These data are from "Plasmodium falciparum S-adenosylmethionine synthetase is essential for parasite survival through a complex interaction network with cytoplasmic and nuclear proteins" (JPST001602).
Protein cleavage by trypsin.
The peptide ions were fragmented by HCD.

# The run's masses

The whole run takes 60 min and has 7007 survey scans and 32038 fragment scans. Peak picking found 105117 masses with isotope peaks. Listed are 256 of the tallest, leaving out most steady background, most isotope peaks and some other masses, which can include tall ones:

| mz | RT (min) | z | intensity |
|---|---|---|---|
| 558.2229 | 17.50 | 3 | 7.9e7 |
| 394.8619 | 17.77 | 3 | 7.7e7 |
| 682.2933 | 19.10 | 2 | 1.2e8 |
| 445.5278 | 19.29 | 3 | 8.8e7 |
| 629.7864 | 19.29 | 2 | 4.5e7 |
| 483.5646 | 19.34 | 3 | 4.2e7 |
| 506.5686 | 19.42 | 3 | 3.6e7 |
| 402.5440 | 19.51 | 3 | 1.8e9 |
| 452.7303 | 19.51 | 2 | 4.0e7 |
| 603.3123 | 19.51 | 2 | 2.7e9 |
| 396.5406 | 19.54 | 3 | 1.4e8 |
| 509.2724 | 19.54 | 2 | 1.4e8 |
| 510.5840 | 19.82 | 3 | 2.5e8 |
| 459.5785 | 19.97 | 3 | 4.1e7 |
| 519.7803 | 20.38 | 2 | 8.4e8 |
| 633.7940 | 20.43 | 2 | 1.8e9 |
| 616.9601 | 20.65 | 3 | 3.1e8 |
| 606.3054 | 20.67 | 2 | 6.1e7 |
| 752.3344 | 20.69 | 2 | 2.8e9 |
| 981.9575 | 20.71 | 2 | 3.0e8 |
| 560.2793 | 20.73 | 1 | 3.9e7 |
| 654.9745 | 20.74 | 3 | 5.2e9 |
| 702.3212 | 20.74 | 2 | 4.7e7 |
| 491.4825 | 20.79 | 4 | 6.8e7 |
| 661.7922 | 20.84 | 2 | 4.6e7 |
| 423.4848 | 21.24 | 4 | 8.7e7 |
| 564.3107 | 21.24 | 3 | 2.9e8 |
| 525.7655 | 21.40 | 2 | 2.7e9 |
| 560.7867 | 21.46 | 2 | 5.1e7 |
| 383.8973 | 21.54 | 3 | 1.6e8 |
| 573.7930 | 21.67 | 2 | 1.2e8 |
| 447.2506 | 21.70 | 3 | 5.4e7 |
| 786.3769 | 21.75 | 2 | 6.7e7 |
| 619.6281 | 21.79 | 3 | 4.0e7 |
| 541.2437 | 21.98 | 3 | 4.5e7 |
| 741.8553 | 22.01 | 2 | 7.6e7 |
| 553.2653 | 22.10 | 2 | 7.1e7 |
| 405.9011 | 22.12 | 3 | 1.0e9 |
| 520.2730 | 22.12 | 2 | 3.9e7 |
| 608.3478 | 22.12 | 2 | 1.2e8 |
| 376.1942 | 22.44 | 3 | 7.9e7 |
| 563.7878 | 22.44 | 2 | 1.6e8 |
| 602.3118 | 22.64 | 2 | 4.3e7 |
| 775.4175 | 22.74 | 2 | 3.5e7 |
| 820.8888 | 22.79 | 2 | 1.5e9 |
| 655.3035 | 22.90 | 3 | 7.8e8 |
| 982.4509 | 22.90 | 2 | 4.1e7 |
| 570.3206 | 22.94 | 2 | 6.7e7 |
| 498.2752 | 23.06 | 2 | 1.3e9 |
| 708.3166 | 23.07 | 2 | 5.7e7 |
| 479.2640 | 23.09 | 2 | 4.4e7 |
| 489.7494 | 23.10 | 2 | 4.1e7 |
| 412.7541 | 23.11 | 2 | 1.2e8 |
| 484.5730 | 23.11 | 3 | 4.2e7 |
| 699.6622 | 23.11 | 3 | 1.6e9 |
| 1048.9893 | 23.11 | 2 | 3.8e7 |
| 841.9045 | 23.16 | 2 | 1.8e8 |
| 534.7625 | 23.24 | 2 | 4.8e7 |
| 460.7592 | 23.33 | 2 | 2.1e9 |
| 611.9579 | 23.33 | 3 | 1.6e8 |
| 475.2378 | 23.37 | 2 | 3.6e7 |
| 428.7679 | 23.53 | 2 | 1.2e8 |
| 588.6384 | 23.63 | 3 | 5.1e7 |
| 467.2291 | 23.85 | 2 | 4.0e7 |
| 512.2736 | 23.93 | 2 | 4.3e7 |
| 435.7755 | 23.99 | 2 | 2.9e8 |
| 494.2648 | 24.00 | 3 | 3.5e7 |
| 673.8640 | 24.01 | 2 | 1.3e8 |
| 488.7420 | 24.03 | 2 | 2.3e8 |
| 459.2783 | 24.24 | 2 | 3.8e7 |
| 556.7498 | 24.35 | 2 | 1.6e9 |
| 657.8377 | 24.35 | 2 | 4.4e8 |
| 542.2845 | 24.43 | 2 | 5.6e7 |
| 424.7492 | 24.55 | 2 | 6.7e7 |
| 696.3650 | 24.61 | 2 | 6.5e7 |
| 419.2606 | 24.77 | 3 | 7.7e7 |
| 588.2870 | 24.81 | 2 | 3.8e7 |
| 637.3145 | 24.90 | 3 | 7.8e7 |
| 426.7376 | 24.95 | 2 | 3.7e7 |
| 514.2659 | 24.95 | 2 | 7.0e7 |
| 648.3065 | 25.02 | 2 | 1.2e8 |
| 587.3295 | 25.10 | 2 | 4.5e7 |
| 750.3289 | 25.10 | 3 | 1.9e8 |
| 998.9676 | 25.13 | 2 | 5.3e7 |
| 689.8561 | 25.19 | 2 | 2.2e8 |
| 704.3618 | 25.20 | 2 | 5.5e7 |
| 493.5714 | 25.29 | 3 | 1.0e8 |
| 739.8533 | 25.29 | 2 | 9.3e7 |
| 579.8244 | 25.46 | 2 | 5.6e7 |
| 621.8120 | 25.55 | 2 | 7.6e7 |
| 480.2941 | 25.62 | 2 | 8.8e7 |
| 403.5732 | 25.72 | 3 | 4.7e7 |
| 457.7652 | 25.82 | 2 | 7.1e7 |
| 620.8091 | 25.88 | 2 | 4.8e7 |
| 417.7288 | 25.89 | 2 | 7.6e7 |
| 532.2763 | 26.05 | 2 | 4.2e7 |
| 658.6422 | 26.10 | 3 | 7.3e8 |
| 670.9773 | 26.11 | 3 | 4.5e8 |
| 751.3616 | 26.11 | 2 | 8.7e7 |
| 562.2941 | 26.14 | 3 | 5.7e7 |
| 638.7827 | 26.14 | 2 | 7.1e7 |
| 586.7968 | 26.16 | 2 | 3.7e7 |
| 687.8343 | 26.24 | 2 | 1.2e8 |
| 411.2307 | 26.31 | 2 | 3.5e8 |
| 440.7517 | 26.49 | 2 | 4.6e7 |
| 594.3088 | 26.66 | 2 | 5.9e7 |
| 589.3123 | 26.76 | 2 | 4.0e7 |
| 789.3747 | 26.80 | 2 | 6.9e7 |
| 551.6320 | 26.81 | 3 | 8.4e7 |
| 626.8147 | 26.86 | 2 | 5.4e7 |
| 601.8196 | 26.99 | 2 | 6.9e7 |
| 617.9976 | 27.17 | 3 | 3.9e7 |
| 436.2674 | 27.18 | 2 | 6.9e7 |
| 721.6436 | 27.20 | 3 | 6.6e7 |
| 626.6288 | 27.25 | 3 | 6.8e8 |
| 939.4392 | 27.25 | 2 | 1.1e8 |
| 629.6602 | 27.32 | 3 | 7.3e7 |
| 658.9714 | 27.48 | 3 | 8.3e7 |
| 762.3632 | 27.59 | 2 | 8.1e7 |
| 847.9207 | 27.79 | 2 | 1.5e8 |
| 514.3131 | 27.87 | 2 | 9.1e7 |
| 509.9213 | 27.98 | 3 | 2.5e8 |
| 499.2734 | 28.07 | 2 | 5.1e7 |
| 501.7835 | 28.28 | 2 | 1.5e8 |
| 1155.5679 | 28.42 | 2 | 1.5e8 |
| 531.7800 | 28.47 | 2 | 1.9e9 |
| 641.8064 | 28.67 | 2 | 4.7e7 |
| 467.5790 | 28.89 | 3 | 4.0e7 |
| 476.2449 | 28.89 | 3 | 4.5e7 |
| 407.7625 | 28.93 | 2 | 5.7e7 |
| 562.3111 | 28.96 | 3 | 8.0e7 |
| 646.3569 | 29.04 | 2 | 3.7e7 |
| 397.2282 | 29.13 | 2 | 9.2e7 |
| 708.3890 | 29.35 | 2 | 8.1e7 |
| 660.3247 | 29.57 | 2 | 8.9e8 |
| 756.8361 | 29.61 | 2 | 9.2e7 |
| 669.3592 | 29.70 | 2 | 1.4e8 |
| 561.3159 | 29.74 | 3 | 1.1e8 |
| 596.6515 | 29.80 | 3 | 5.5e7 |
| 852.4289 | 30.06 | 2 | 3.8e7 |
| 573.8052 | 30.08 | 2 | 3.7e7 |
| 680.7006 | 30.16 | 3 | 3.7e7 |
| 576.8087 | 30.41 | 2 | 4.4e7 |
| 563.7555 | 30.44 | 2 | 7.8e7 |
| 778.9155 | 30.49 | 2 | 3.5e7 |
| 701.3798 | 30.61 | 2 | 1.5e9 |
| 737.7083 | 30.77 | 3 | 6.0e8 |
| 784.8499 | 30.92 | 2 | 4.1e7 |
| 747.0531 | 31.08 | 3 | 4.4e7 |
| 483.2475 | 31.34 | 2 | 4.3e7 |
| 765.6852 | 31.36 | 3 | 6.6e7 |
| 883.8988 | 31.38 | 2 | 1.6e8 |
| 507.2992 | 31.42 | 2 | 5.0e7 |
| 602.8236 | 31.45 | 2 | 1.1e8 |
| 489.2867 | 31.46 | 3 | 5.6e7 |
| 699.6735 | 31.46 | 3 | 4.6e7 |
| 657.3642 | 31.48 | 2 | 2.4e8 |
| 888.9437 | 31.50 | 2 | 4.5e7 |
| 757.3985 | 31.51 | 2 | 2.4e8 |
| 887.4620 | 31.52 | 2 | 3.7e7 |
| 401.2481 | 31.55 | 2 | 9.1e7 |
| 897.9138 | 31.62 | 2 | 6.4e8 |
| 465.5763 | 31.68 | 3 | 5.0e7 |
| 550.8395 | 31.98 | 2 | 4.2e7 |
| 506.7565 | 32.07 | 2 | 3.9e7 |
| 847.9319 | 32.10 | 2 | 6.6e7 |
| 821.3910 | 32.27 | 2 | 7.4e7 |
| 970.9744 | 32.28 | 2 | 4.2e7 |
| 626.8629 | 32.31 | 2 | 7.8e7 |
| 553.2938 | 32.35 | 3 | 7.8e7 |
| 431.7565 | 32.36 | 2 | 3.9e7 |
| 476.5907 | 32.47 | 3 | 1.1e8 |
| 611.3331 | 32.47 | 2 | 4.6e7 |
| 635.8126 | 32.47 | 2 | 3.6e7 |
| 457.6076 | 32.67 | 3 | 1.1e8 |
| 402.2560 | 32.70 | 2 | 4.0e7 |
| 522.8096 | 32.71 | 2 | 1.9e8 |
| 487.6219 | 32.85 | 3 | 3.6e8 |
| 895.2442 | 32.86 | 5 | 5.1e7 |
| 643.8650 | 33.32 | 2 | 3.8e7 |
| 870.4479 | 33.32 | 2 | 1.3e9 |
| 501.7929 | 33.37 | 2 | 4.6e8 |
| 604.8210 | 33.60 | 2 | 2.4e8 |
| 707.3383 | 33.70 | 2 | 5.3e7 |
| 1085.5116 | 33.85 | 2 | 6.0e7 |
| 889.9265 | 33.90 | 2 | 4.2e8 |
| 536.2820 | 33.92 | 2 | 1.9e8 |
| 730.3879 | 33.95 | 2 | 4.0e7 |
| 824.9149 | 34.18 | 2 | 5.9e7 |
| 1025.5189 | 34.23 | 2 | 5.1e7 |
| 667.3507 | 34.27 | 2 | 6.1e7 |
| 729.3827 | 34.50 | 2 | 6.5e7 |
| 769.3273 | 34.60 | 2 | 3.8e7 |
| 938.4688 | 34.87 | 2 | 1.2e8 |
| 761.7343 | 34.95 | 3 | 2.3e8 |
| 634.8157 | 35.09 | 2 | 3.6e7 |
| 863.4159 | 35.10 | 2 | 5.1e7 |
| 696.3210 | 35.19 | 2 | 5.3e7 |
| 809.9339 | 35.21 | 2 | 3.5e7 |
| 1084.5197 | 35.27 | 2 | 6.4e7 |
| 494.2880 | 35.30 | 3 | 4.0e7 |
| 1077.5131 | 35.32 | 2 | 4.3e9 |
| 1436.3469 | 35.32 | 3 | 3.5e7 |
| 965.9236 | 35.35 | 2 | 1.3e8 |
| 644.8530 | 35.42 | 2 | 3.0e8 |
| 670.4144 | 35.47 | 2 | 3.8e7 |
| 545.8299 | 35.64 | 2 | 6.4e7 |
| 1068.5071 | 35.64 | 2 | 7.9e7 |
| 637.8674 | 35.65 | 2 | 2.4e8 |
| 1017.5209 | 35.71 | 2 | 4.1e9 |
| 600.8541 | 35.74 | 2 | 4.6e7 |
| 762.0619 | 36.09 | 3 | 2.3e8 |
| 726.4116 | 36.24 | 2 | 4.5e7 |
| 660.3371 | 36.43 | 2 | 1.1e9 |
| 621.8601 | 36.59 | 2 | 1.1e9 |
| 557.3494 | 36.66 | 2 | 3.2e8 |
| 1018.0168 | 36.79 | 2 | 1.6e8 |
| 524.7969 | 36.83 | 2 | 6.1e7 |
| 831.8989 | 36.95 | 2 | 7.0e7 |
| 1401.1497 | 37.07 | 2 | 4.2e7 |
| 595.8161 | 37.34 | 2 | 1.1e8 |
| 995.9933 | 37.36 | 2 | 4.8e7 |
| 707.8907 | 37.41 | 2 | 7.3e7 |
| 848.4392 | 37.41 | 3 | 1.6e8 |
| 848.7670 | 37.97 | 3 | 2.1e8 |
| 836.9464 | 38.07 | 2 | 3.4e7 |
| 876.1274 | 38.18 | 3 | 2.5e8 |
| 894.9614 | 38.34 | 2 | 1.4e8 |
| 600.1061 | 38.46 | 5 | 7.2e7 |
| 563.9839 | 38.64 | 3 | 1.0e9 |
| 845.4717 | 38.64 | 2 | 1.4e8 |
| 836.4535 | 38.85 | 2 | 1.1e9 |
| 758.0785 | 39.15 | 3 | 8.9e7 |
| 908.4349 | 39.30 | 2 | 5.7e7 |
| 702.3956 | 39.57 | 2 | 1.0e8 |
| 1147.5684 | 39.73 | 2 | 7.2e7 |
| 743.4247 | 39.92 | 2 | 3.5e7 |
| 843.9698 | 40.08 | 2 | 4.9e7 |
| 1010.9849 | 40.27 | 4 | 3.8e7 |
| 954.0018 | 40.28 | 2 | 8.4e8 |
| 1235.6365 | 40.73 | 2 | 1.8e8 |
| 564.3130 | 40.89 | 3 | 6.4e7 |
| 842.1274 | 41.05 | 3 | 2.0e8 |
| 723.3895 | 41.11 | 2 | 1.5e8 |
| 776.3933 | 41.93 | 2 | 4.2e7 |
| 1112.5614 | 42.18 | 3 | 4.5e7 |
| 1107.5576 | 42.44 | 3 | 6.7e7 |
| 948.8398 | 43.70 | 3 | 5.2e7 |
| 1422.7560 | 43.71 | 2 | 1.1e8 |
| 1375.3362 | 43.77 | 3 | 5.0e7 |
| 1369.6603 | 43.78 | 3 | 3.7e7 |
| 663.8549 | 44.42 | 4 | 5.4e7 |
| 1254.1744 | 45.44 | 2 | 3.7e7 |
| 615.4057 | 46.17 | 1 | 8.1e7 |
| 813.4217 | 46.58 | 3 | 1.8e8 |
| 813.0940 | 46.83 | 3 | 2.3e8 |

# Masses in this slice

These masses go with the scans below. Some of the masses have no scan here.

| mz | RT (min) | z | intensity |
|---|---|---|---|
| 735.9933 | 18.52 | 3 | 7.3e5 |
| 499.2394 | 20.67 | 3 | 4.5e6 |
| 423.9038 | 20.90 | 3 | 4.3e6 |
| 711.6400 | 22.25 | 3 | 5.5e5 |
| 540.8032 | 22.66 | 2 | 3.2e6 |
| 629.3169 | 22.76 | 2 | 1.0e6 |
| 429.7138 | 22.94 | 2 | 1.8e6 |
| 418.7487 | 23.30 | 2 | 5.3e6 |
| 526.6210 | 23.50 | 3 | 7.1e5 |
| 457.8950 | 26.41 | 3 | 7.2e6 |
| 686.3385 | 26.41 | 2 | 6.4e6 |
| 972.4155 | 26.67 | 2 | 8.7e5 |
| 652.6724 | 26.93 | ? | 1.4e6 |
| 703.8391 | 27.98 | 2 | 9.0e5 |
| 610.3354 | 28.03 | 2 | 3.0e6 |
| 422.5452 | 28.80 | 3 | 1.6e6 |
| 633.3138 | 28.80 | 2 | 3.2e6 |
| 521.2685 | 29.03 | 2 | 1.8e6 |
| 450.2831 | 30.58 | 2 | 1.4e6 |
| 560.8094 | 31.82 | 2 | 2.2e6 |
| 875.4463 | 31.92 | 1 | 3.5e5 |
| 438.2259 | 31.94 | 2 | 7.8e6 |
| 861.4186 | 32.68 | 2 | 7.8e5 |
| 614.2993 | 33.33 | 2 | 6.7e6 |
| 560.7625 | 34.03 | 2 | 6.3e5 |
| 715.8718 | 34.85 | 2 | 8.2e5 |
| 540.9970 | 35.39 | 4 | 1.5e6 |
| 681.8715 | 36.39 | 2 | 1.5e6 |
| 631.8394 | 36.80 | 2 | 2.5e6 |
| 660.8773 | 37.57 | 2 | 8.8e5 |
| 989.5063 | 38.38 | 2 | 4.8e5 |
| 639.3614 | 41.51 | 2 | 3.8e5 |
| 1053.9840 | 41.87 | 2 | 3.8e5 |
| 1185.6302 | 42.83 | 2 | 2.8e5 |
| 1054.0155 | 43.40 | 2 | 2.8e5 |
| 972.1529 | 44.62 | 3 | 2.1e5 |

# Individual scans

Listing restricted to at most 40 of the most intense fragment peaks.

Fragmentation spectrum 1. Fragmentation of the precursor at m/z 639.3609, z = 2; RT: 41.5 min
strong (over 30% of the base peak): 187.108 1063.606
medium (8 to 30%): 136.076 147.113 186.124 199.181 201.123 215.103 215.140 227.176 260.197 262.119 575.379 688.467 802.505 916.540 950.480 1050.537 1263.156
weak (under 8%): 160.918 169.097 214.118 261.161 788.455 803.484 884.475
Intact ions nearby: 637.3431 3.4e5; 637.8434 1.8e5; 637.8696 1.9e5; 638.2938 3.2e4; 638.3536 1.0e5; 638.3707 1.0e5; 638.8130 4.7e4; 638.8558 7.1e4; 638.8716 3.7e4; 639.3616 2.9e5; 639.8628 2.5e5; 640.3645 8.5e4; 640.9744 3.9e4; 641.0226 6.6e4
Fragment matches: [(147.113, "y1"), (187.108, "a2"), (199.181, "internal-LL-28"), (215.103, "b2"), (215.140, "internal-LT"), (227.176, "internal-LL"), (260.197, "y2"), (262.119, "internal-FN"), (575.379, "y5"), (688.467, "y6"), (802.505, "y7"), (916.540, "y8"), (1063.606, "y9")]
Call: DVFNNLTTLLK
Conf.: 99%

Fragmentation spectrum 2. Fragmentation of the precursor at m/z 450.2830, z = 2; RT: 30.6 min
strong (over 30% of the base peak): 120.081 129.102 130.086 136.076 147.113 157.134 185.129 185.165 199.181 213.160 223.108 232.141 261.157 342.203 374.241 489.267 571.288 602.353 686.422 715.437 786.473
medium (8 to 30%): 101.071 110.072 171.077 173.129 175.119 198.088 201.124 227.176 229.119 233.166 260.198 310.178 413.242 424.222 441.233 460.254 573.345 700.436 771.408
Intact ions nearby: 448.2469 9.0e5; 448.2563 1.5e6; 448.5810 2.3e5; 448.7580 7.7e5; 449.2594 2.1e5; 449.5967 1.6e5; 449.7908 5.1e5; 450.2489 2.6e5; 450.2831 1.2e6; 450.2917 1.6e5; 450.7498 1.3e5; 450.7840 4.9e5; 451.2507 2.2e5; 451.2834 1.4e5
Fragment matches: [(129.102, "y1-18"), (130.086, "y1-17"), (147.113, "y1"), (157.134, "a2"), (185.129, "b2"), (261.157, "y2"), (342.203, "internal-LLD"), (374.241, "y3"), (413.242, "internal-ALLD"), (489.267, "y4"), (602.353, "y5"), (715.437, "y6"), (786.473, "y7")]
Call: IALLDINK
Conf.: 99%

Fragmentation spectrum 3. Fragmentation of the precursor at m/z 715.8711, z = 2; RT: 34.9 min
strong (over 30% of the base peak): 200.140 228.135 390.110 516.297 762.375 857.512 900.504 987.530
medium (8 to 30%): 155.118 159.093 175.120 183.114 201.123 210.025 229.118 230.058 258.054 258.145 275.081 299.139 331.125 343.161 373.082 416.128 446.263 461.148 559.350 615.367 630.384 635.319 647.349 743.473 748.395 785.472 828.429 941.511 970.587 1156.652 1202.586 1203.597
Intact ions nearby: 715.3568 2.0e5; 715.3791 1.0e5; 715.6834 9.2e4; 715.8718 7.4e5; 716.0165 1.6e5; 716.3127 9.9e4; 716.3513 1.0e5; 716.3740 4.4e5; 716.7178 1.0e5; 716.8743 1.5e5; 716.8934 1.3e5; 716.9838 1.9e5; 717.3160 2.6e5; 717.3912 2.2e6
Fragment matches: [(258.054, "b2-17"), (275.081, "b2"), (373.082, "b3-17"), (390.110, "b3"), (446.263, "y4"), (461.148, "b4"), (559.350, "y5"), (630.384, "y6"), (743.473, "y7"), (857.512, "y8"), (970.587, "y9"), (1156.652, "y11")]
Call: C[Carbamidomethyl]NDALNIALEAVK
Conf.: 99%

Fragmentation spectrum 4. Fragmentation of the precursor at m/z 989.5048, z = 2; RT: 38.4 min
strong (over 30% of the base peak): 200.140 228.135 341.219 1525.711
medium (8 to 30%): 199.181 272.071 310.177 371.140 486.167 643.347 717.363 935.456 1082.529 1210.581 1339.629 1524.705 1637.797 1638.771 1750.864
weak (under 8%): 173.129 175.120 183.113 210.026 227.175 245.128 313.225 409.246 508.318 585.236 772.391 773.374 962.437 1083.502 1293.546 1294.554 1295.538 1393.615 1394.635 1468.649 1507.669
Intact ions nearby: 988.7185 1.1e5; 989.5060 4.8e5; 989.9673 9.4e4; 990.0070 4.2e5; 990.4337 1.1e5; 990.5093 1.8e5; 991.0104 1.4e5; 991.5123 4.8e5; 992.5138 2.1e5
Fragment matches: [(199.181, "internal-II-28"), (200.140, "a2"), (227.175, "internal-II"), (228.135, "b2"), (310.177, "y2"), (313.225, "a3"), (341.219, "b3"), (409.246, "y3"), (643.347, "y5"), (772.391, "y6"), (935.456, "y7"), (1082.529, "y8"), (1210.581, "y9"), (1339.629, "y10"), (1507.669, "y12-17"), (1524.705, "y12"), (1525.711, "y12 13C"), (1637.797, "y13"), (1750.864, "y14")]
Call: NIIIGQEQFYESFVYK
Conf.: 99%

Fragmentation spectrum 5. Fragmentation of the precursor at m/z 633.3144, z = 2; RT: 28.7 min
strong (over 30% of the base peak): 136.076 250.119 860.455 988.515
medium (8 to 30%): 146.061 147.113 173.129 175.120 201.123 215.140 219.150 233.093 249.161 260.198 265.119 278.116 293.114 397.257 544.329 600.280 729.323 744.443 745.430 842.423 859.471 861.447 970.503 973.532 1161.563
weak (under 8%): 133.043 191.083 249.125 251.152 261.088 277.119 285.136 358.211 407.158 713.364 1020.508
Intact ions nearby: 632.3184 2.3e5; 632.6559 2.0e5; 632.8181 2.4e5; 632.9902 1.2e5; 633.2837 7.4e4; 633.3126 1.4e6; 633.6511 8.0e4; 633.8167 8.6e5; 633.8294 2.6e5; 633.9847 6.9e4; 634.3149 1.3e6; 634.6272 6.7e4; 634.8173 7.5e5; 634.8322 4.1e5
Fragment matches: [(136.076, "Y immonium"), (147.113, "y1"), (173.129, "internal-SL-28"), (201.123, "internal-SL"), (250.119, "a2"), (251.152, "internal-HI"), (260.198, "y2"), (261.088, "b2-17"), (265.119, "internal-YE-28"), (278.116, "b2"), (285.136, "internal-FH"), (293.114, "internal-YE"), (397.257, "y3"), (407.158, "b3"), (544.329, "y4"), (744.443, "y6"), (859.471, "y7"), (970.503, "y8-18"), (988.515, "y8")]
Call: NYEDSLFHIK
Conf.: 99%

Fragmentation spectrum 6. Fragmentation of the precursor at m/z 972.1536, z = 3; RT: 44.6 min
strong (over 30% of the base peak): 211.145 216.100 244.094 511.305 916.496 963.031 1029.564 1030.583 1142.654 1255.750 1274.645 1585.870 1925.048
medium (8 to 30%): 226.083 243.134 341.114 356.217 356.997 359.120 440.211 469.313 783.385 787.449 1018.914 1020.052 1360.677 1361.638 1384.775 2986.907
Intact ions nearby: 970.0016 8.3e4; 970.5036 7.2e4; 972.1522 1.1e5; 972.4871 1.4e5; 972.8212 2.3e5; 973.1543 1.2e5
Fragment matches: [(211.145, "internal-LP"), (216.100, "a2"), (226.083, "b2-18"), (243.134, "internal-LE"), (244.094, "b2"), (341.114, "b3-17"), (356.217, "internal-ELL"), (359.120, "internal-END"), (511.305, "y4"), (787.449, "y6"), (916.496, "y7"), (963.031, "y16^2"), (1142.654, "y9"), (1255.750, "y10"), (1384.775, "y11"), (1585.870, "y13"), (1925.048, "y16")]
Call: NENDESTSLPLENSELLIEYIHNLK
Conf.: 90%

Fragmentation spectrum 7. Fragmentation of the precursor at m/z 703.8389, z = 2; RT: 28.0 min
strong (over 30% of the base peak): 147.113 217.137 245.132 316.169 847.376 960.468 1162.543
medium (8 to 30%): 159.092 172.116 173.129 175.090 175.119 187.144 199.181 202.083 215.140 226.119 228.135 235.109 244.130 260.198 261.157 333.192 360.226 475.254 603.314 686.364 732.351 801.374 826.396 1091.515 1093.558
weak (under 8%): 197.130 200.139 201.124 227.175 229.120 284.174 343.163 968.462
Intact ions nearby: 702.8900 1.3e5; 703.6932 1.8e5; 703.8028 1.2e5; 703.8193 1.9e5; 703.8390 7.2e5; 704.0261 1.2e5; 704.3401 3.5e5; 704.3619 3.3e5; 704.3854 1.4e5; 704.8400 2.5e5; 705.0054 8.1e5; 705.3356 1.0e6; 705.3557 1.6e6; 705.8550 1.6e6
Fragment matches: [(147.113, "y1"), (201.124, "internal-ID-28"), (217.137, "a2"), (229.120, "internal-ID"), (244.130, "y2-17"), (245.132, "b2"), (261.157, "y2"), (316.169, "b3"), (343.163, "internal-GADV"), (360.226, "y3"), (475.254, "y4"), (603.314, "y6"), (732.351, "y7"), (847.376, "y8"), (960.468, "y9"), (1091.515, "y10"), (1162.543, "y11")]
Call: MLAMIDEGADVNK
Conf.: 99%

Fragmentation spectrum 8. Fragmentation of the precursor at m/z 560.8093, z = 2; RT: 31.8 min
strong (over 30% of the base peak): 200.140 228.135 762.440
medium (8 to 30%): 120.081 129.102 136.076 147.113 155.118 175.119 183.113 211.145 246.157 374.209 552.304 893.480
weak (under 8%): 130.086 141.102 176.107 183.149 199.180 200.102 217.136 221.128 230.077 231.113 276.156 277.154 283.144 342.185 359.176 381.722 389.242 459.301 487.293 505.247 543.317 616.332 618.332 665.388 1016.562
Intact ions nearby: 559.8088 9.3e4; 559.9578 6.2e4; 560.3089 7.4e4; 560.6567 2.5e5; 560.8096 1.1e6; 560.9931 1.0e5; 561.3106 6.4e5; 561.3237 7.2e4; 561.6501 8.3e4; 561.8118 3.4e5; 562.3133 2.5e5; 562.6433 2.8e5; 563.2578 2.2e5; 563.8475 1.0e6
Fragment matches: [(129.102, "y1-18"), (130.086, "y1-17"), (136.076, "Y immonium"), (147.113, "y1"), (183.149, "internal-PL-28"), (200.140, "a2"), (211.145, "internal-PL"), (228.135, "b2"), (276.156, "y2"), (277.154, "internal-LY"), (342.185, "internal-IMP"), (359.176, "b3"), (374.209, "internal-PLY"), (381.722, "y6^2"), (389.242, "y3"), (487.293, "internal-PLYI"), (505.247, "internal-MPLY"), (552.304, "y4"), (616.332, "internal-PLYIE"), (665.388, "y5"), (762.440, "y6"), (893.480, "y7")]
Call: NIMPLYIEK
Conf.: 99%

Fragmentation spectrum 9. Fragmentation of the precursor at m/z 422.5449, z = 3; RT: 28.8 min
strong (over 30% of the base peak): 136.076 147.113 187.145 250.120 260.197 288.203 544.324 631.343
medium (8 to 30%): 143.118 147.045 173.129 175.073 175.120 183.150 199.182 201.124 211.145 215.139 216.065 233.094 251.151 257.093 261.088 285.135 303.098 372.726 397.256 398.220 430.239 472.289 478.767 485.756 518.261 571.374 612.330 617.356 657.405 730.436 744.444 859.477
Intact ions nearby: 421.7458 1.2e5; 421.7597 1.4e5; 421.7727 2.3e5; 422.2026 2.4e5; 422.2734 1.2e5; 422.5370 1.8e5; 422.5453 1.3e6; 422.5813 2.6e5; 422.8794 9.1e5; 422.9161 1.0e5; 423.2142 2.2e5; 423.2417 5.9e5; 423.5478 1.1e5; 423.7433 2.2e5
The same neutral mass as scan 5, at another charge and at about the same time. Recurring here: that scan's y1, y2, y3, y4, y6 and y7.
Fragment matches: [(136.076, "Y immonium"), (147.113, "y1"), (173.129, "internal-SL-28"), (201.124, "internal-SL"), (250.120, "a2"), (251.151, "internal-HI"), (260.197, "y2"), (261.088, "b2-17"), (285.135, "internal-FH"), (372.726, "y6^2"), (397.256, "y3"), (398.220, "internal-LFH"), (430.239, "y7^2"), (485.756, "y8-18^2"), (544.324, "y4"), (657.405, "y5"), (744.444, "y6"), (859.477, "y7")]
Call: NYEDSLFHIK
Conf.: 99%

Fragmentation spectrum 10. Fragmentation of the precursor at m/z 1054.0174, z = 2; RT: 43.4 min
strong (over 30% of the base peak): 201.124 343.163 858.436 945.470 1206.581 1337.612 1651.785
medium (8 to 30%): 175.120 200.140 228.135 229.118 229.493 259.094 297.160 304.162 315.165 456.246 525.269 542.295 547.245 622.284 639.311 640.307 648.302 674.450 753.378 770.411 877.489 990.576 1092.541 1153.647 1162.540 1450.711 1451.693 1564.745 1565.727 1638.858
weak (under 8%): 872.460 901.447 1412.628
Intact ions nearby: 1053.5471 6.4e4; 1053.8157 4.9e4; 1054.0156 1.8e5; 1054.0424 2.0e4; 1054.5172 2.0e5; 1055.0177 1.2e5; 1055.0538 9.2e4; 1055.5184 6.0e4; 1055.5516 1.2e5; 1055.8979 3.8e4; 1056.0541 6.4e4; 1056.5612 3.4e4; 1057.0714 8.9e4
Fragment matches: [(175.120, "y1"), (200.140, "internal-IN-28"), (201.124, "a2"), (228.135, "internal-IN"), (229.118, "b2"), (259.094, "internal-EE"), (304.162, "y2"), (315.165, "a3"), (343.163, "b3"), (456.246, "b4"), (525.269, "b5-18"), (547.245, "y4"), (639.311, "b6-18"), (648.302, "y5"), (753.378, "b7-17"), (770.411, "b7"), (858.436, "y7"), (901.447, "b8"), (945.470, "y8"), (1092.541, "y9"), (1162.540, "b10"), (1206.581, "y10"), (1337.612, "y11"), (1450.711, "y12"), (1564.745, "y13"), (1651.785, "y14")]
Call: DINLSNIMNFSPLTNEER
Conf.: 99%

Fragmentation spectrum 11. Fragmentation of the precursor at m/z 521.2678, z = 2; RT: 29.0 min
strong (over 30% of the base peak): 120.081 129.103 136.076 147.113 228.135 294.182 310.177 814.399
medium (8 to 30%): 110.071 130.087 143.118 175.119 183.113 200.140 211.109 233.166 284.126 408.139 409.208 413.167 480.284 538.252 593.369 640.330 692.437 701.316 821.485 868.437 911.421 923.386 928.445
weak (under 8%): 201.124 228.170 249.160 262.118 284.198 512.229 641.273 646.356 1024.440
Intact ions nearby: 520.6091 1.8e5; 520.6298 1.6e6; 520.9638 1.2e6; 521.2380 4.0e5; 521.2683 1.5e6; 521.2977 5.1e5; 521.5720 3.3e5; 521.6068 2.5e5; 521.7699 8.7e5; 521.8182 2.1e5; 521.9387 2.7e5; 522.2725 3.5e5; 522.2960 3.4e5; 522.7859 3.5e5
Fragment matches: [(120.081, "F immonium"), (129.103, "y1-18"), (130.087, "y1-17"), (136.076, "Y immonium"), (147.113, "y1"), (200.140, "a2"), (211.109, "b2-17"), (228.135, "b2"), (294.182, "y2"), (408.139, "internal-YED"), (409.208, "y3"), (538.252, "y4"), (701.316, "y5"), (814.399, "y6"), (911.421, "y7-17"), (928.445, "y7")]
Call: INLYEDFK
Conf.: 99%
Probable second peptide in the scan: VKPGEEVEVLGIYK (3+, m/z 520.63): b2 228.170, y2 310.177, y4 480.284, y5 593.369, b6 640.330, y6 692.437, b8 868.437

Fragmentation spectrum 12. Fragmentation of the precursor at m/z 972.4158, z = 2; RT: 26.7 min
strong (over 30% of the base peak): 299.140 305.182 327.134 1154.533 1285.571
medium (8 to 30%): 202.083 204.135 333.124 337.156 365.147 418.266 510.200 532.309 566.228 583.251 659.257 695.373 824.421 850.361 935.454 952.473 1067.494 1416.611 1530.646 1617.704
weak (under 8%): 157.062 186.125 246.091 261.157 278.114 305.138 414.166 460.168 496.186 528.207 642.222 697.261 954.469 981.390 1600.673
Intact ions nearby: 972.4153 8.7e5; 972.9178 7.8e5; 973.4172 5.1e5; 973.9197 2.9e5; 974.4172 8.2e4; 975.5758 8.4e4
Fragment matches: [(186.125, "y2-18"), (202.083, "internal-SN"), (204.135, "y2"), (246.091, "internal-NM"), (278.114, "internal-YN"), (299.140, "a2"), (305.182, "y3"), (327.134, "b2"), (333.124, "internal-SNM"), (365.147, "internal-YSN"), (414.166, "b3"), (418.266, "y4"), (460.168, "internal-SDQE"), (496.186, "internal-YSNM"), (510.200, "b4-18"), (528.207, "b4"), (532.309, "y5"), (642.222, "b5-17"), (695.373, "y6"), (824.421, "y7"), (935.454, "y8-17"), (952.473, "y8"), (1067.494, "y9"), (1154.533, "y10"), (1285.571, "y11"), (1416.611, "y12"), (1530.646, "y13"), (1600.673, "y14-17")]
Call: YYSNMMSDQEYNITGK
Conf.: 99%

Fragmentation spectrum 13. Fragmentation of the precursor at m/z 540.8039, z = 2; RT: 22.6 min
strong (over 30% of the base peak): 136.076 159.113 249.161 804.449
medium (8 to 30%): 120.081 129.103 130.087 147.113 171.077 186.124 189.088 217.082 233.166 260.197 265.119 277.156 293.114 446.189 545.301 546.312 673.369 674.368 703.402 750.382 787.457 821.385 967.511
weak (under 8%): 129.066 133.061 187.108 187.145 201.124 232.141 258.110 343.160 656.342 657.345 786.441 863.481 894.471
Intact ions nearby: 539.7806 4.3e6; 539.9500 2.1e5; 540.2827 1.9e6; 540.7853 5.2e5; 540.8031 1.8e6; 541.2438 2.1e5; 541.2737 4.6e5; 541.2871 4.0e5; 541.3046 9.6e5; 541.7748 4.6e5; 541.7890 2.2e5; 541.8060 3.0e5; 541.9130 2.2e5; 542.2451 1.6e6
Fragment matches: [(129.103, "y1-18"), (130.087, "y1-17"), (136.076, "Y immonium"), (147.113, "y1"), (171.077, "internal-TS-18"), (189.088, "internal-TS"), (217.082, "internal-SE"), (249.161, "a2"), (258.110, "internal-EQ"), (260.197, "y2"), (265.119, "internal-YT"), (277.156, "b2"), (446.189, "internal-TSEQ"), (703.402, "y6"), (786.441, "y7-18"), (804.449, "y7"), (967.511, "y8")]
Call: LYTSEQVLK
Conf.: 99%

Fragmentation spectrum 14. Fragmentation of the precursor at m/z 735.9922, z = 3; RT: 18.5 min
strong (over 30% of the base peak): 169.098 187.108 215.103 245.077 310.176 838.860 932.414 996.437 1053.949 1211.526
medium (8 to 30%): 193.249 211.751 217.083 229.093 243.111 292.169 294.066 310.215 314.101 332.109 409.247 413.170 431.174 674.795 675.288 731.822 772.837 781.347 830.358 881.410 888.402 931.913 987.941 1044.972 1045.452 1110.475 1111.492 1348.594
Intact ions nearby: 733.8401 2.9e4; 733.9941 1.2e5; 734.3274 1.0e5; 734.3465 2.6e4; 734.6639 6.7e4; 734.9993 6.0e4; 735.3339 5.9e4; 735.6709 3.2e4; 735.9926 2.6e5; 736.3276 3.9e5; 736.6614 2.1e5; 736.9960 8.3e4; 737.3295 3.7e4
Fragment matches: [(187.108, "a2"), (215.103, "b2"), (217.083, "internal-ES"), (229.093, "internal-NN"), (245.077, "internal-DE"), (292.169, "y2-18"), (310.176, "y2"), (314.101, "internal-DES-18"), (332.109, "internal-DES"), (409.247, "y3"), (413.170, "b4-18"), (431.174, "b4"), (674.795, "y11^2"), (731.822, "y12^2"), (772.837, "y13-17^2"), (781.347, "y13^2"), (830.358, "y14-17^2"), (838.860, "y14^2"), (881.410, "y7"), (888.402, "y15^2"), (931.913, "y16^2"), (932.414, "y16^2 13C"), (996.437, "y8"), (1045.452, "y18-17^2"), (1053.949, "y18^2"), (1110.475, "y9"), (1211.526, "y10"), (1348.594, "y11")]
Call: VDESVDVNHTNDENNDVYK
Conf.: 99%

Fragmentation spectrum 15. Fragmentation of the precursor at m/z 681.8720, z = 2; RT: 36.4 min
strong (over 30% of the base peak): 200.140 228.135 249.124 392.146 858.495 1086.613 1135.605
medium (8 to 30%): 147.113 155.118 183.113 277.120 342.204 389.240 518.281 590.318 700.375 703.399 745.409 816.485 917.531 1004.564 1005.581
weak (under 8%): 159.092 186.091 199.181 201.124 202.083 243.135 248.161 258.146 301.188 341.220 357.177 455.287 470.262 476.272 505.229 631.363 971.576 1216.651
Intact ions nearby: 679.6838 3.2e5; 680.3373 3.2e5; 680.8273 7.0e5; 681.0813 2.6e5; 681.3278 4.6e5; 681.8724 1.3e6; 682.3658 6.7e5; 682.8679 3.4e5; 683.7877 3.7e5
Fragment matches: [(147.113, "y1"), (200.140, "a2"), (228.135, "b2"), (248.161, "y2"), (341.220, "internal-LLN"), (476.272, "y4"), (590.318, "y5"), (703.399, "y6"), (816.485, "y7"), (917.531, "y8"), (1004.564, "y9"), (1135.605, "y10")]
Call: NIMSTLLNVETK
Conf.: 99%

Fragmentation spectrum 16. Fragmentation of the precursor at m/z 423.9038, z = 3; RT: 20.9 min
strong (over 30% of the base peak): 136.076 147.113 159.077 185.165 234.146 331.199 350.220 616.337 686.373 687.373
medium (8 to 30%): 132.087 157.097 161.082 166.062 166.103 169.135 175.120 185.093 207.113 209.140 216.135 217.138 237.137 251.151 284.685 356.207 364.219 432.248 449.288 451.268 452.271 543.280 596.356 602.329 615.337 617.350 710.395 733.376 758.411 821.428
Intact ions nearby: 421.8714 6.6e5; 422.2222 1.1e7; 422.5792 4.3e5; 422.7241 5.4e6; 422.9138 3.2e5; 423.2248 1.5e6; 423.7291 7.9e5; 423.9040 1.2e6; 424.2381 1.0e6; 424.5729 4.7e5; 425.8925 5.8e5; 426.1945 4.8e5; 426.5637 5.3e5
Fragment matches: [(147.113, "y1"), (157.097, "y3-18^2"), (166.103, "y3^2"), (185.165, "a2"), (216.135, "y2-18"), (234.146, "y2"), (331.199, "y3"), (350.220, "b3"), (432.248, "y4"), (449.288, "b4"), (543.280, "y5-17"), (596.356, "b5"), (710.395, "b6"), (821.428, "y7")]
Call: VIHVFNQTPSK
Conf.: 99%

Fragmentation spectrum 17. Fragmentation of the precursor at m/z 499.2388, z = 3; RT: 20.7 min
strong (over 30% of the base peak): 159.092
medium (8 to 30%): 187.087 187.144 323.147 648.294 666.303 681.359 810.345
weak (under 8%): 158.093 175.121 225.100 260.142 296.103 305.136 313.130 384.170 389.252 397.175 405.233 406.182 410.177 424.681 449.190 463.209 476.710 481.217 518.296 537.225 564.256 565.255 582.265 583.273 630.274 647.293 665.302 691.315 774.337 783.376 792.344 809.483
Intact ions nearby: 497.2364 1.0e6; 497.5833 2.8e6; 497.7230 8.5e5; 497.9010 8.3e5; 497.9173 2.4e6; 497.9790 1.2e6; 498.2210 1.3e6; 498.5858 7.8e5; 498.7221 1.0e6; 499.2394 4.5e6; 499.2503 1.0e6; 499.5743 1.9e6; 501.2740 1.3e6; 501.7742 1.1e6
Fragment matches: [(158.093, "y1-17"), (175.121, "y1"), (389.252, "y3"), (405.233, "y6^2"), (518.296, "y4"), (681.359, "y5")]
Call: NDDDNIKYEITR
Conf.: 90%

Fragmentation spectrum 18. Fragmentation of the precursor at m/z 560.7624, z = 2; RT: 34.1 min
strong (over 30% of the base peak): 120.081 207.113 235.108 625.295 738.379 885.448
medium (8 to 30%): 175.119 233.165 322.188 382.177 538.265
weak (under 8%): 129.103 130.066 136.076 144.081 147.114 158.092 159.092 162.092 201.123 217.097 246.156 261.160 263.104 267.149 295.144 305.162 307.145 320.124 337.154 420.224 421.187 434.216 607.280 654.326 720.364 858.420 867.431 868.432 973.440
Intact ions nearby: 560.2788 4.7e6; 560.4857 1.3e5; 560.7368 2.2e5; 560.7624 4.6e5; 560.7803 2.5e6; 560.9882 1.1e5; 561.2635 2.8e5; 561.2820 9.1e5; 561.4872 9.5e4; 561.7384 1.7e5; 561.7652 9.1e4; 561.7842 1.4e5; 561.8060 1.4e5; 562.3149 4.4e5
Fragment matches: [(120.081, "F immonium"), (129.103, "y1-18"), (147.114, "y1"), (235.108, "a2"), (263.104, "b2"), (307.145, "y2"), (320.124, "b3"), (420.224, "y3"), (421.187, "internal-FIC[Carbamidomethyl]"), (654.326, "y5"), (858.420, "y7"), (973.440, "y8")]
Call: FDGFSFIC[Carbamidomethyl]K
Conf.: 99%
Probable second peptide in the scan: SFFLSSEFR (2+, m/z 560.28): y1 175.119, y2 322.188, b3 382.177, y4 538.265, y5 625.295, y6 738.379, y7 885.448

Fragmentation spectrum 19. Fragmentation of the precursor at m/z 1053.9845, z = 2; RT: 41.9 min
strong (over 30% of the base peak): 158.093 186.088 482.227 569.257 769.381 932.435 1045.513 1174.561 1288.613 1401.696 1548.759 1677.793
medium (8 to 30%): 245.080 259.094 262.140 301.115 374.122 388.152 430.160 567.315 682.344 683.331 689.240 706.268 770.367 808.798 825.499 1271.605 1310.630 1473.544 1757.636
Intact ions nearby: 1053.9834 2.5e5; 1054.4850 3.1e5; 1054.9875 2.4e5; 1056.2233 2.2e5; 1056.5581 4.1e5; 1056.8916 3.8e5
Fragment matches: [(158.093, "a2"), (186.088, "b2"), (245.080, "internal-DE"), (259.094, "internal-EE"), (262.140, "y2"), (301.115, "b3"), (374.122, "internal-DEE"), (430.160, "b4"), (482.227, "y4"), (569.257, "y5"), (682.344, "y6"), (689.240, "b6-17"), (706.268, "b6"), (769.381, "y7"), (932.435, "y8"), (1045.513, "y9"), (1174.561, "y10"), (1288.613, "y11"), (1401.696, "y12"), (1548.759, "y13"), (1677.793, "y14")]
Call: NADEEFLNELYSLSGYDK
Conf.: 99%

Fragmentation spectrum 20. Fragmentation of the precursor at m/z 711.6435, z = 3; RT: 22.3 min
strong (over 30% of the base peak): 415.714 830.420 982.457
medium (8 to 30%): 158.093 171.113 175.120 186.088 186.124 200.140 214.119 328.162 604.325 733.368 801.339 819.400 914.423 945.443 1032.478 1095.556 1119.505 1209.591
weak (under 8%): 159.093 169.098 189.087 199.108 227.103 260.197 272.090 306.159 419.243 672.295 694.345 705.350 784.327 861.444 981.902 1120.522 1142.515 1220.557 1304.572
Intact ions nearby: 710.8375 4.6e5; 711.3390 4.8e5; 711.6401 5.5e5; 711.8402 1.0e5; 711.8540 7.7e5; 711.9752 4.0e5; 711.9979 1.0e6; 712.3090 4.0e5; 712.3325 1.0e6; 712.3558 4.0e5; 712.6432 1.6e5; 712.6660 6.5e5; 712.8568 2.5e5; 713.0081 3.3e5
Fragment matches: nothing assigned
Call: unassigned

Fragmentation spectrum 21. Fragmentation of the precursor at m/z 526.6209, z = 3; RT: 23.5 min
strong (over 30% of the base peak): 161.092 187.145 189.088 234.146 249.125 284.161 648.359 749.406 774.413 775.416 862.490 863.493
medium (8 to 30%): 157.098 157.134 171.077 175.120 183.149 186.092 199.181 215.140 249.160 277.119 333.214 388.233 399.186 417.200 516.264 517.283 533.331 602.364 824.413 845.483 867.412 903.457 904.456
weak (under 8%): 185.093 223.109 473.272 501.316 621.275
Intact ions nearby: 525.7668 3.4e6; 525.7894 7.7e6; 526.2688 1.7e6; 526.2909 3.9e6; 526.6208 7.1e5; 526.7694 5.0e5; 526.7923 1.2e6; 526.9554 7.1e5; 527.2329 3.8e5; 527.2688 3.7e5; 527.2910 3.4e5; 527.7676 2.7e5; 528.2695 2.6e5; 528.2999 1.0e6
Fragment matches: [(157.098, "a2"), (185.093, "b2")]
Call: SPLYIELKDEDKK
Conf.: 60%
Probable second peptide in the scan: STLTDSLVSK (2+, m/z 525.79): b2 189.088, y2 234.146, y3 333.214, y5 533.331, y6 648.359, y7 749.406, y8 862.490, b9 904.456

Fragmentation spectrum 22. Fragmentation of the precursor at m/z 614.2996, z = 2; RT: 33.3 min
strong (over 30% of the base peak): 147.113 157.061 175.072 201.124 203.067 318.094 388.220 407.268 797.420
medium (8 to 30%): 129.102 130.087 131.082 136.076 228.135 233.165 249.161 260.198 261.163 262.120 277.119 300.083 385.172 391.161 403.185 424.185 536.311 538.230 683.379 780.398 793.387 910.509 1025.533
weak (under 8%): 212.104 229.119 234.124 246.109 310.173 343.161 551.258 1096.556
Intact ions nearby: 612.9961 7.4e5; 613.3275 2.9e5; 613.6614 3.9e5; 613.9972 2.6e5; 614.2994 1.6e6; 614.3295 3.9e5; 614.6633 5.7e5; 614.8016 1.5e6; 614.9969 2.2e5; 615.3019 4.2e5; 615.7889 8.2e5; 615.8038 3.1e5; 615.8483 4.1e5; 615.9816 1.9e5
Fragment matches: [(129.102, "y1-18"), (130.087, "y1-17"), (147.113, "y1"), (175.072, "a2"), (201.124, "internal-DI-28"), (203.067, "b2"), (228.135, "internal-IN"), (229.119, "internal-DI"), (233.165, "internal-FI-28"), (234.124, "internal-NF-28"), (260.198, "y2"), (261.163, "internal-FI"), (262.120, "internal-NF"), (277.119, "internal-FE"), (300.083, "b3-18"), (318.094, "b3"), (343.161, "internal-DIN"), (391.161, "internal-NFE"), (407.268, "y3"), (424.185, "internal-FEF"), (536.311, "y4"), (538.230, "internal-NFEF"), (683.379, "y5"), (780.398, "y6-17"), (797.420, "y6"), (910.509, "y7"), (1025.533, "y8")]
Call: SDDINFEFIK
Conf.: 99%

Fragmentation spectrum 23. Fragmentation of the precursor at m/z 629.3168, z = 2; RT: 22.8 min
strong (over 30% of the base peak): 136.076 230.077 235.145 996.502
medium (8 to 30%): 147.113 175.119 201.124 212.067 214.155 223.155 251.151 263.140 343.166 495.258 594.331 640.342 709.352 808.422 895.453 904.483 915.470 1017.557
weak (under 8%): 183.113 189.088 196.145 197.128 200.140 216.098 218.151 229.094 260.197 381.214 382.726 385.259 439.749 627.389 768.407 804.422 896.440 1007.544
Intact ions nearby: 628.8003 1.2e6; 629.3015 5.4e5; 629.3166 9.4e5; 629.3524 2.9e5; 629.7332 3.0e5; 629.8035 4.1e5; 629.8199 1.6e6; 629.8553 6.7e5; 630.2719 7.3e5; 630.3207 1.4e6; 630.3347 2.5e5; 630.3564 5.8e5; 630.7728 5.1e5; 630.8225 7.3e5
Fragment matches: [(147.113, "y1"), (212.067, "b2-18"), (230.077, "b2"), (260.197, "y2"), (343.166, "b3"), (640.342, "y5"), (768.407, "y6"), (915.470, "y7")]
Call: NN[Deamidated]IFQHNEIK
Conf.: 65%
Alternative assignments: N[Deamidated]NIFQHNEIK (prob. 30%)
The peaks do not settle the modification site.

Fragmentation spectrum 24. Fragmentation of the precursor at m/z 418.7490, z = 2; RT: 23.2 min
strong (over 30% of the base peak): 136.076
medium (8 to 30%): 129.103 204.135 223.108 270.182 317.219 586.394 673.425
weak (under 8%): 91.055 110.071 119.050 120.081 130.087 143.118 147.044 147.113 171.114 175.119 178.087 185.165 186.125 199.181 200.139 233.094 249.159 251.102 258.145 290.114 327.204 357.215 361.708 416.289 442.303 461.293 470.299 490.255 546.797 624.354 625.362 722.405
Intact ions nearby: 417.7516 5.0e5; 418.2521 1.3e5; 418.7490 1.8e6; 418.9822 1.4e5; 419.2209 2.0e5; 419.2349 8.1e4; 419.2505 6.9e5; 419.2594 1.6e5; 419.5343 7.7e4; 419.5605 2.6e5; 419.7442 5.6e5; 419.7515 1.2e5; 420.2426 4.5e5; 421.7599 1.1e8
Fragment matches: [(129.103, "y1-18"), (130.087, "y1-17"), (136.076, "Y immonium"), (143.118, "internal-GI-28"), (147.113, "y1"), (171.114, "internal-GI"), (186.125, "y2-18"), (204.135, "y2"), (223.108, "a2"), (233.094, "b2-18"), (251.102, "b2"), (258.145, "internal-SGI"), (270.182, "internal-GIV"), (290.114, "b3-18"), (317.219, "y3"), (357.215, "internal-SGIV"), (416.289, "y4"), (586.394, "y6"), (673.425, "y7")]
Call: YSGIVIGK
Conf.: 99%

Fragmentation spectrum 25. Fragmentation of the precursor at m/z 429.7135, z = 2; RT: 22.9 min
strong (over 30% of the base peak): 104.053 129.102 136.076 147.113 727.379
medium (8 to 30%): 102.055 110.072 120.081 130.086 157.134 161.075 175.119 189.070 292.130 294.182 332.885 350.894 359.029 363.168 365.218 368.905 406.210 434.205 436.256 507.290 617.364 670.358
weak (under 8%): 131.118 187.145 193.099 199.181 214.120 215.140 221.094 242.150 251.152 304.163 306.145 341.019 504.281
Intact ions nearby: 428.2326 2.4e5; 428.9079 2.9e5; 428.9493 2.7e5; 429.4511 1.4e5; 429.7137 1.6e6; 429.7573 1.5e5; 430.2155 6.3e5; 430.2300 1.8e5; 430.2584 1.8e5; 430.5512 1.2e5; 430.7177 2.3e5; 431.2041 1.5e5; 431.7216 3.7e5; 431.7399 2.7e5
Fragment matches: [(104.053, "M immonium"), (120.081, "F immonium"), (129.102, "y1-18"), (130.086, "y1-17"), (136.076, "Y immonium"), (147.113, "y1"), (161.075, "a2"), (189.070, "b2"), (193.099, "internal-GY-28"), (214.120, "internal-AAA"), (221.094, "internal-GY"), (292.130, "internal-GYA"), (294.182, "y2"), (306.145, "internal-YAA"), (363.168, "internal-GYAA"), (365.218, "y3"), (436.256, "y4"), (507.290, "y5"), (670.358, "y6"), (727.379, "y7")]
Call: MGYAAAFK
Conf.: 99%

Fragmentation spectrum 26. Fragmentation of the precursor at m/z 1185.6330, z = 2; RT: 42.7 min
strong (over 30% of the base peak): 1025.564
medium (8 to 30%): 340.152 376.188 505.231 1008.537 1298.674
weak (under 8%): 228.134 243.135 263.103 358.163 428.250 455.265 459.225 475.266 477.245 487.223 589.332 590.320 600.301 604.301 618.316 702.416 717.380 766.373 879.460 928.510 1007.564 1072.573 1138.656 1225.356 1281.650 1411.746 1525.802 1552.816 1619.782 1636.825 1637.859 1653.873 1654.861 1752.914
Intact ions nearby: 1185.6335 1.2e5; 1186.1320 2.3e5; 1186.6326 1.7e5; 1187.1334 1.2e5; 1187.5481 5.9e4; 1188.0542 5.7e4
Fragment matches: [(228.134, "internal-VQ"), (243.135, "b2"), (263.103, "internal-DF"), (340.152, "b3-18"), (358.163, "b3"), (376.188, "internal-IDF"), (455.265, "internal-IVQN"), (487.223, "b4-18"), (505.231, "b4"), (589.332, "y5"), (590.320, "a5"), (600.301, "b5-18"), (618.316, "b5"), (702.416, "y6"), (717.380, "b6"), (928.510, "y8"), (1007.564, "y9-18"), (1008.537, "y9-17"), (1025.564, "y9"), (1072.573, "b9"), (1138.656, "y10"), (1281.650, "y11-17"), (1298.674, "y11"), (1411.746, "y12"), (1525.802, "y13"), (1636.825, "y14-17"), (1653.873, "y14"), (1752.914, "y15")]
Call: EIDFIVQNLC[Carbamidomethyl]IPPEINNTIK
Conf.: 90%

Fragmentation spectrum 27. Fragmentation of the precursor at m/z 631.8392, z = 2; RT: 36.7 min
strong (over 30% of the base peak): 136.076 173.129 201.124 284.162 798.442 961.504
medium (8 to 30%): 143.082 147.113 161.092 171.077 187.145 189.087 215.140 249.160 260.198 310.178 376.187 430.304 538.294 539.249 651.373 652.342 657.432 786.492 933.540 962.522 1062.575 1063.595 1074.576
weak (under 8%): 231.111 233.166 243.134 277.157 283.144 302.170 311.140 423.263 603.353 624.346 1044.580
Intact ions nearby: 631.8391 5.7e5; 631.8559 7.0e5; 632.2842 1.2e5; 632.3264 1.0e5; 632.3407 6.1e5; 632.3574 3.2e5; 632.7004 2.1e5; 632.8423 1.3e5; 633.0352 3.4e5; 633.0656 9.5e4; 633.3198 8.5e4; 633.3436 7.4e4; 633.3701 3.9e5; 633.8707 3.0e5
Fragment matches: [(136.076, "Y immonium"), (147.113, "y1"), (161.092, "a2"), (171.077, "b2-18"), (189.087, "b2"), (284.162, "b3-18"), (302.170, "b3"), (310.178, "y2"), (376.187, "internal-FID"), (423.263, "y3"), (538.294, "y4"), (539.249, "internal-YFID"), (651.373, "y5"), (798.442, "y6"), (961.504, "y7"), (1074.576, "y8")]
Call: STLYFIDIYK
Conf.: 99%

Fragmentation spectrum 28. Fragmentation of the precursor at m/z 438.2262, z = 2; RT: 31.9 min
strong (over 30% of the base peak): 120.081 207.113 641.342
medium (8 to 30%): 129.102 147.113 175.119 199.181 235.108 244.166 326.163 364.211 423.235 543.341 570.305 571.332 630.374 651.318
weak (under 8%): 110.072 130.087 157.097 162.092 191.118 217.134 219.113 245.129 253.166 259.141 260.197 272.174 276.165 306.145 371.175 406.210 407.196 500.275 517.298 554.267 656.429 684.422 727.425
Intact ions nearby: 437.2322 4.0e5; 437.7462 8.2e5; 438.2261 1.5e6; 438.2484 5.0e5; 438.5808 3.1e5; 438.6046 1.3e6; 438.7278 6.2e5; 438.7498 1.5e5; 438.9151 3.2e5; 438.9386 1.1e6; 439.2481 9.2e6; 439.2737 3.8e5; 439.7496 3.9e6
Fragment matches: [(120.081, "F immonium"), (175.119, "y1"), (191.118, "internal-FA-28"), (207.113, "a2"), (219.113, "internal-FA"), (235.108, "b2"), (259.141, "y2-17"), (276.165, "y2"), (306.145, "b3"), (406.210, "y3-17"), (423.235, "y3"), (570.305, "y4"), (641.342, "y5")]
Call: SFAFFTR
Conf.: 99%

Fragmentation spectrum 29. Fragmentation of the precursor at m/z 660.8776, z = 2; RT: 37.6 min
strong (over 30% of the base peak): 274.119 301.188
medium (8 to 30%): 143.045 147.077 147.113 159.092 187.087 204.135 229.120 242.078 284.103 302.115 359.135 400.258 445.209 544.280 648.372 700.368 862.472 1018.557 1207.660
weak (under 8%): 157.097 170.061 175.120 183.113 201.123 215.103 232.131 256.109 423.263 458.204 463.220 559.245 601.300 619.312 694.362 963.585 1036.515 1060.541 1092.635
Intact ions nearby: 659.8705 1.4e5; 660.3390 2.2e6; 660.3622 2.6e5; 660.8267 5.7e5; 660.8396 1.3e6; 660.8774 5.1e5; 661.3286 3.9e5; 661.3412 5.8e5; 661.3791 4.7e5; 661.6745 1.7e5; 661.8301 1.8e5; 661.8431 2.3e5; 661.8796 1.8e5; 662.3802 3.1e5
Fragment matches: [(147.113, "y1"), (201.123, "a2"), (229.120, "b2"), (423.263, "y3"), (559.245, "b5"), (963.585, "y8"), (1092.635, "y9"), (1207.660, "y10")]
Call: IDESNLLIYLK
Conf.: 90%
Probable second peptide in the scan: DWGVDVFTVPGK (2+, m/z 660.34): y2 204.135, y3 301.188, b2 302.115, b3 359.135, y4 400.258, b4 458.204, y6 648.372, y8 862.472, y10 1018.557

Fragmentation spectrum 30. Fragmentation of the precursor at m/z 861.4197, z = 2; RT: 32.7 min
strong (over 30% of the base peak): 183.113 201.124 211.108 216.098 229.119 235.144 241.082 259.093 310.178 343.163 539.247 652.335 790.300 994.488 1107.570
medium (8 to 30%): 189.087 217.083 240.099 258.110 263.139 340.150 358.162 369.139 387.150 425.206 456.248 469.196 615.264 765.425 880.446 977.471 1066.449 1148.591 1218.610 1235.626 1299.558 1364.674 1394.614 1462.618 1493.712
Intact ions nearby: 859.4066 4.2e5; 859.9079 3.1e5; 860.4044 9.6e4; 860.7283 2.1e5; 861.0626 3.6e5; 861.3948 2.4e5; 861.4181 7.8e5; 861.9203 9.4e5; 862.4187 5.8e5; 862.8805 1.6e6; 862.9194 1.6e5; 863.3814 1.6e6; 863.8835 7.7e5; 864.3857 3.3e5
Fragment matches: [(201.124, "a2"), (211.108, "b2-18"), (229.119, "b2"), (240.099, "internal-EQ-18"), (241.082, "internal-EE-18"), (258.110, "internal-EQ"), (259.093, "internal-EE"), (310.178, "y2"), (340.150, "b3-18"), (343.163, "internal-IND"), (358.162, "b3"), (369.139, "internal-EEQ-18"), (387.150, "internal-EEQ"), (425.206, "y3"), (456.248, "internal-INDI"), (469.196, "b4-18"), (539.247, "y4"), (615.264, "b5"), (652.335, "y5"), (765.425, "y6"), (880.446, "y7"), (977.471, "y8-17"), (994.488, "y8"), (1107.570, "y9"), (1218.610, "y10-17"), (1235.626, "y10"), (1364.674, "y11"), (1493.712, "y12")]
Call: EVEEQINDIINDYK
Conf.: 99%

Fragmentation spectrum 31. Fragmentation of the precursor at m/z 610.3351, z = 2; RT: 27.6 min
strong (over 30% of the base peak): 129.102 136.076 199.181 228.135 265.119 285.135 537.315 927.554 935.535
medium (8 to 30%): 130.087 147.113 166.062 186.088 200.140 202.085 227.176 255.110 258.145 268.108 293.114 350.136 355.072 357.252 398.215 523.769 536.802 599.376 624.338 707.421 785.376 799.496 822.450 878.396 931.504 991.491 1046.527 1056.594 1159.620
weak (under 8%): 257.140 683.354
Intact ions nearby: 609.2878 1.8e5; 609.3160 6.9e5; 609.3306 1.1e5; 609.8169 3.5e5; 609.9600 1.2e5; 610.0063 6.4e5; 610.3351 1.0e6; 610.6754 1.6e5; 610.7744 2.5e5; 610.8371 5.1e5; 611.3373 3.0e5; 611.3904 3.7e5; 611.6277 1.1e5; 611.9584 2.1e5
Fragment matches: [(129.102, "y1-18"), (130.087, "y1-17"), (136.076, "Y immonium"), (147.113, "y1"), (265.119, "a2"), (293.114, "b2"), (350.136, "b3"), (357.252, "y3"), (599.376, "y5"), (799.496, "y7"), (927.554, "y9"), (1056.594, "y10")]
Call: YEGATVLEPIK
Conf.: 98%

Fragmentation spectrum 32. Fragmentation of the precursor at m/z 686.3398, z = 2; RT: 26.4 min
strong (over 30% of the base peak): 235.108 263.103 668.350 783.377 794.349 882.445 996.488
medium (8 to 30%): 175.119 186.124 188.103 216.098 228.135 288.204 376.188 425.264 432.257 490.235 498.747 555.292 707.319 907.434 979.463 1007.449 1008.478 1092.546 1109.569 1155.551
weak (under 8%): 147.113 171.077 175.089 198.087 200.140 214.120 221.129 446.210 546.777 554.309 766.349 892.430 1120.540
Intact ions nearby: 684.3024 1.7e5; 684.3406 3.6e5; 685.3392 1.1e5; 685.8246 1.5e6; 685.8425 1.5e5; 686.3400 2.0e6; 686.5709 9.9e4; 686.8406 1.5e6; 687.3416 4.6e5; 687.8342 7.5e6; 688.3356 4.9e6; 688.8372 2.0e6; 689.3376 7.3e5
Fragment matches: [(175.119, "y1"), (186.124, "internal-NV-28"), (200.140, "internal-LN-28"), (214.120, "internal-NV"), (228.135, "internal-LN"), (235.108, "a2"), (263.103, "b2"), (288.204, "y2"), (376.188, "b3"), (425.264, "y3"), (490.235, "b4"), (498.747, "y8^2"), (546.777, "y9-17^2"), (554.309, "y4"), (555.292, "y9^2"), (668.350, "y5"), (766.349, "y6-17"), (783.377, "y6"), (882.445, "y7"), (979.463, "y8-17"), (996.488, "y8"), (1092.546, "y9-17"), (1109.569, "y9")]
Call: DFLNVDNEHIR
Conf.: 99%
Probable second peptide in the scan: NTFTLSC[Carbamidomethyl]DGSLR (2+, m/z 685.82): b2 216.098, y4 432.257, y6 707.319, y7 794.349, y8 907.434, y9 1008.478, y10 1155.551

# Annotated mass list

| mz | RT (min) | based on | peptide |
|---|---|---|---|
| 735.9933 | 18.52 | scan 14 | VDESVDVNHTNDENNDVYK |
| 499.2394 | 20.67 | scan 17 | NDDDNIKYEITR |
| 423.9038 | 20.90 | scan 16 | VIHVFNQTPSK |
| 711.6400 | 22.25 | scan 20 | unassigned |
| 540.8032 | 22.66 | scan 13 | LYTSEQVLK |
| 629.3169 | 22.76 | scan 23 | NN[Deamidated]IFQHNEIK (site uncertain) |
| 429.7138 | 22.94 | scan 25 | MGYAAAFK |
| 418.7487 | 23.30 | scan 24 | YSGIVIGK |
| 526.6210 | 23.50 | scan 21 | SPLYIELKDEDKK (uncertain) |
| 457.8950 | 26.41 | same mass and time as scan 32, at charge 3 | DFLNVDNEHIR |
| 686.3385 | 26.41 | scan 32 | DFLNVDNEHIR |
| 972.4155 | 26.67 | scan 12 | YYSNMMSDQEYNITGK |
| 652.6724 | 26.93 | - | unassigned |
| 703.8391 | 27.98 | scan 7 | MLAMIDEGADVNK |
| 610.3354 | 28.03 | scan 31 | YEGATVLEPIK |
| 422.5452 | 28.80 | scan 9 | NYEDSLFHIK |
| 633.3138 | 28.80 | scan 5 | NYEDSLFHIK |
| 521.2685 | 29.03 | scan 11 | INLYEDFK |
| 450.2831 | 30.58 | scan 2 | IALLDINK |
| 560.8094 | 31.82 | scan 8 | NIMPLYIEK |
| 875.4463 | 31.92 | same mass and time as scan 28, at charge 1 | SFAFFTR |
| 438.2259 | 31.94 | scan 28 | SFAFFTR |
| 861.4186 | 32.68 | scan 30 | EVEEQINDIINDYK |
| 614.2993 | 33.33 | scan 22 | SDDINFEFIK |
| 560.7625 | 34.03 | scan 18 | FDGFSFIC[Carbamidomethyl]K |
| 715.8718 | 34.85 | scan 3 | C[Carbamidomethyl]NDALNIALEAVK |
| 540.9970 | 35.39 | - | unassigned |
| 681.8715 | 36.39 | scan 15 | NIMSTLLNVETK |
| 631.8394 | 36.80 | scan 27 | STLYFIDIYK |
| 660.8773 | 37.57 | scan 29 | IDESNLLIYLK |
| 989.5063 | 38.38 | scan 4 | NIIIGQEQFYESFVYK |
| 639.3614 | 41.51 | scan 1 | DVFNNLTTLLK |
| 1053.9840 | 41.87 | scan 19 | NADEEFLNELYSLSGYDK |
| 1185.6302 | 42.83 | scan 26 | EIDFIVQNLC[Carbamidomethyl]IPPEINNTIK |
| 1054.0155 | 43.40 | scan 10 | DINLSNIMNFSPLTNEER |
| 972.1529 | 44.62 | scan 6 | NENDESTSLPLENSELLIEYIHNLK |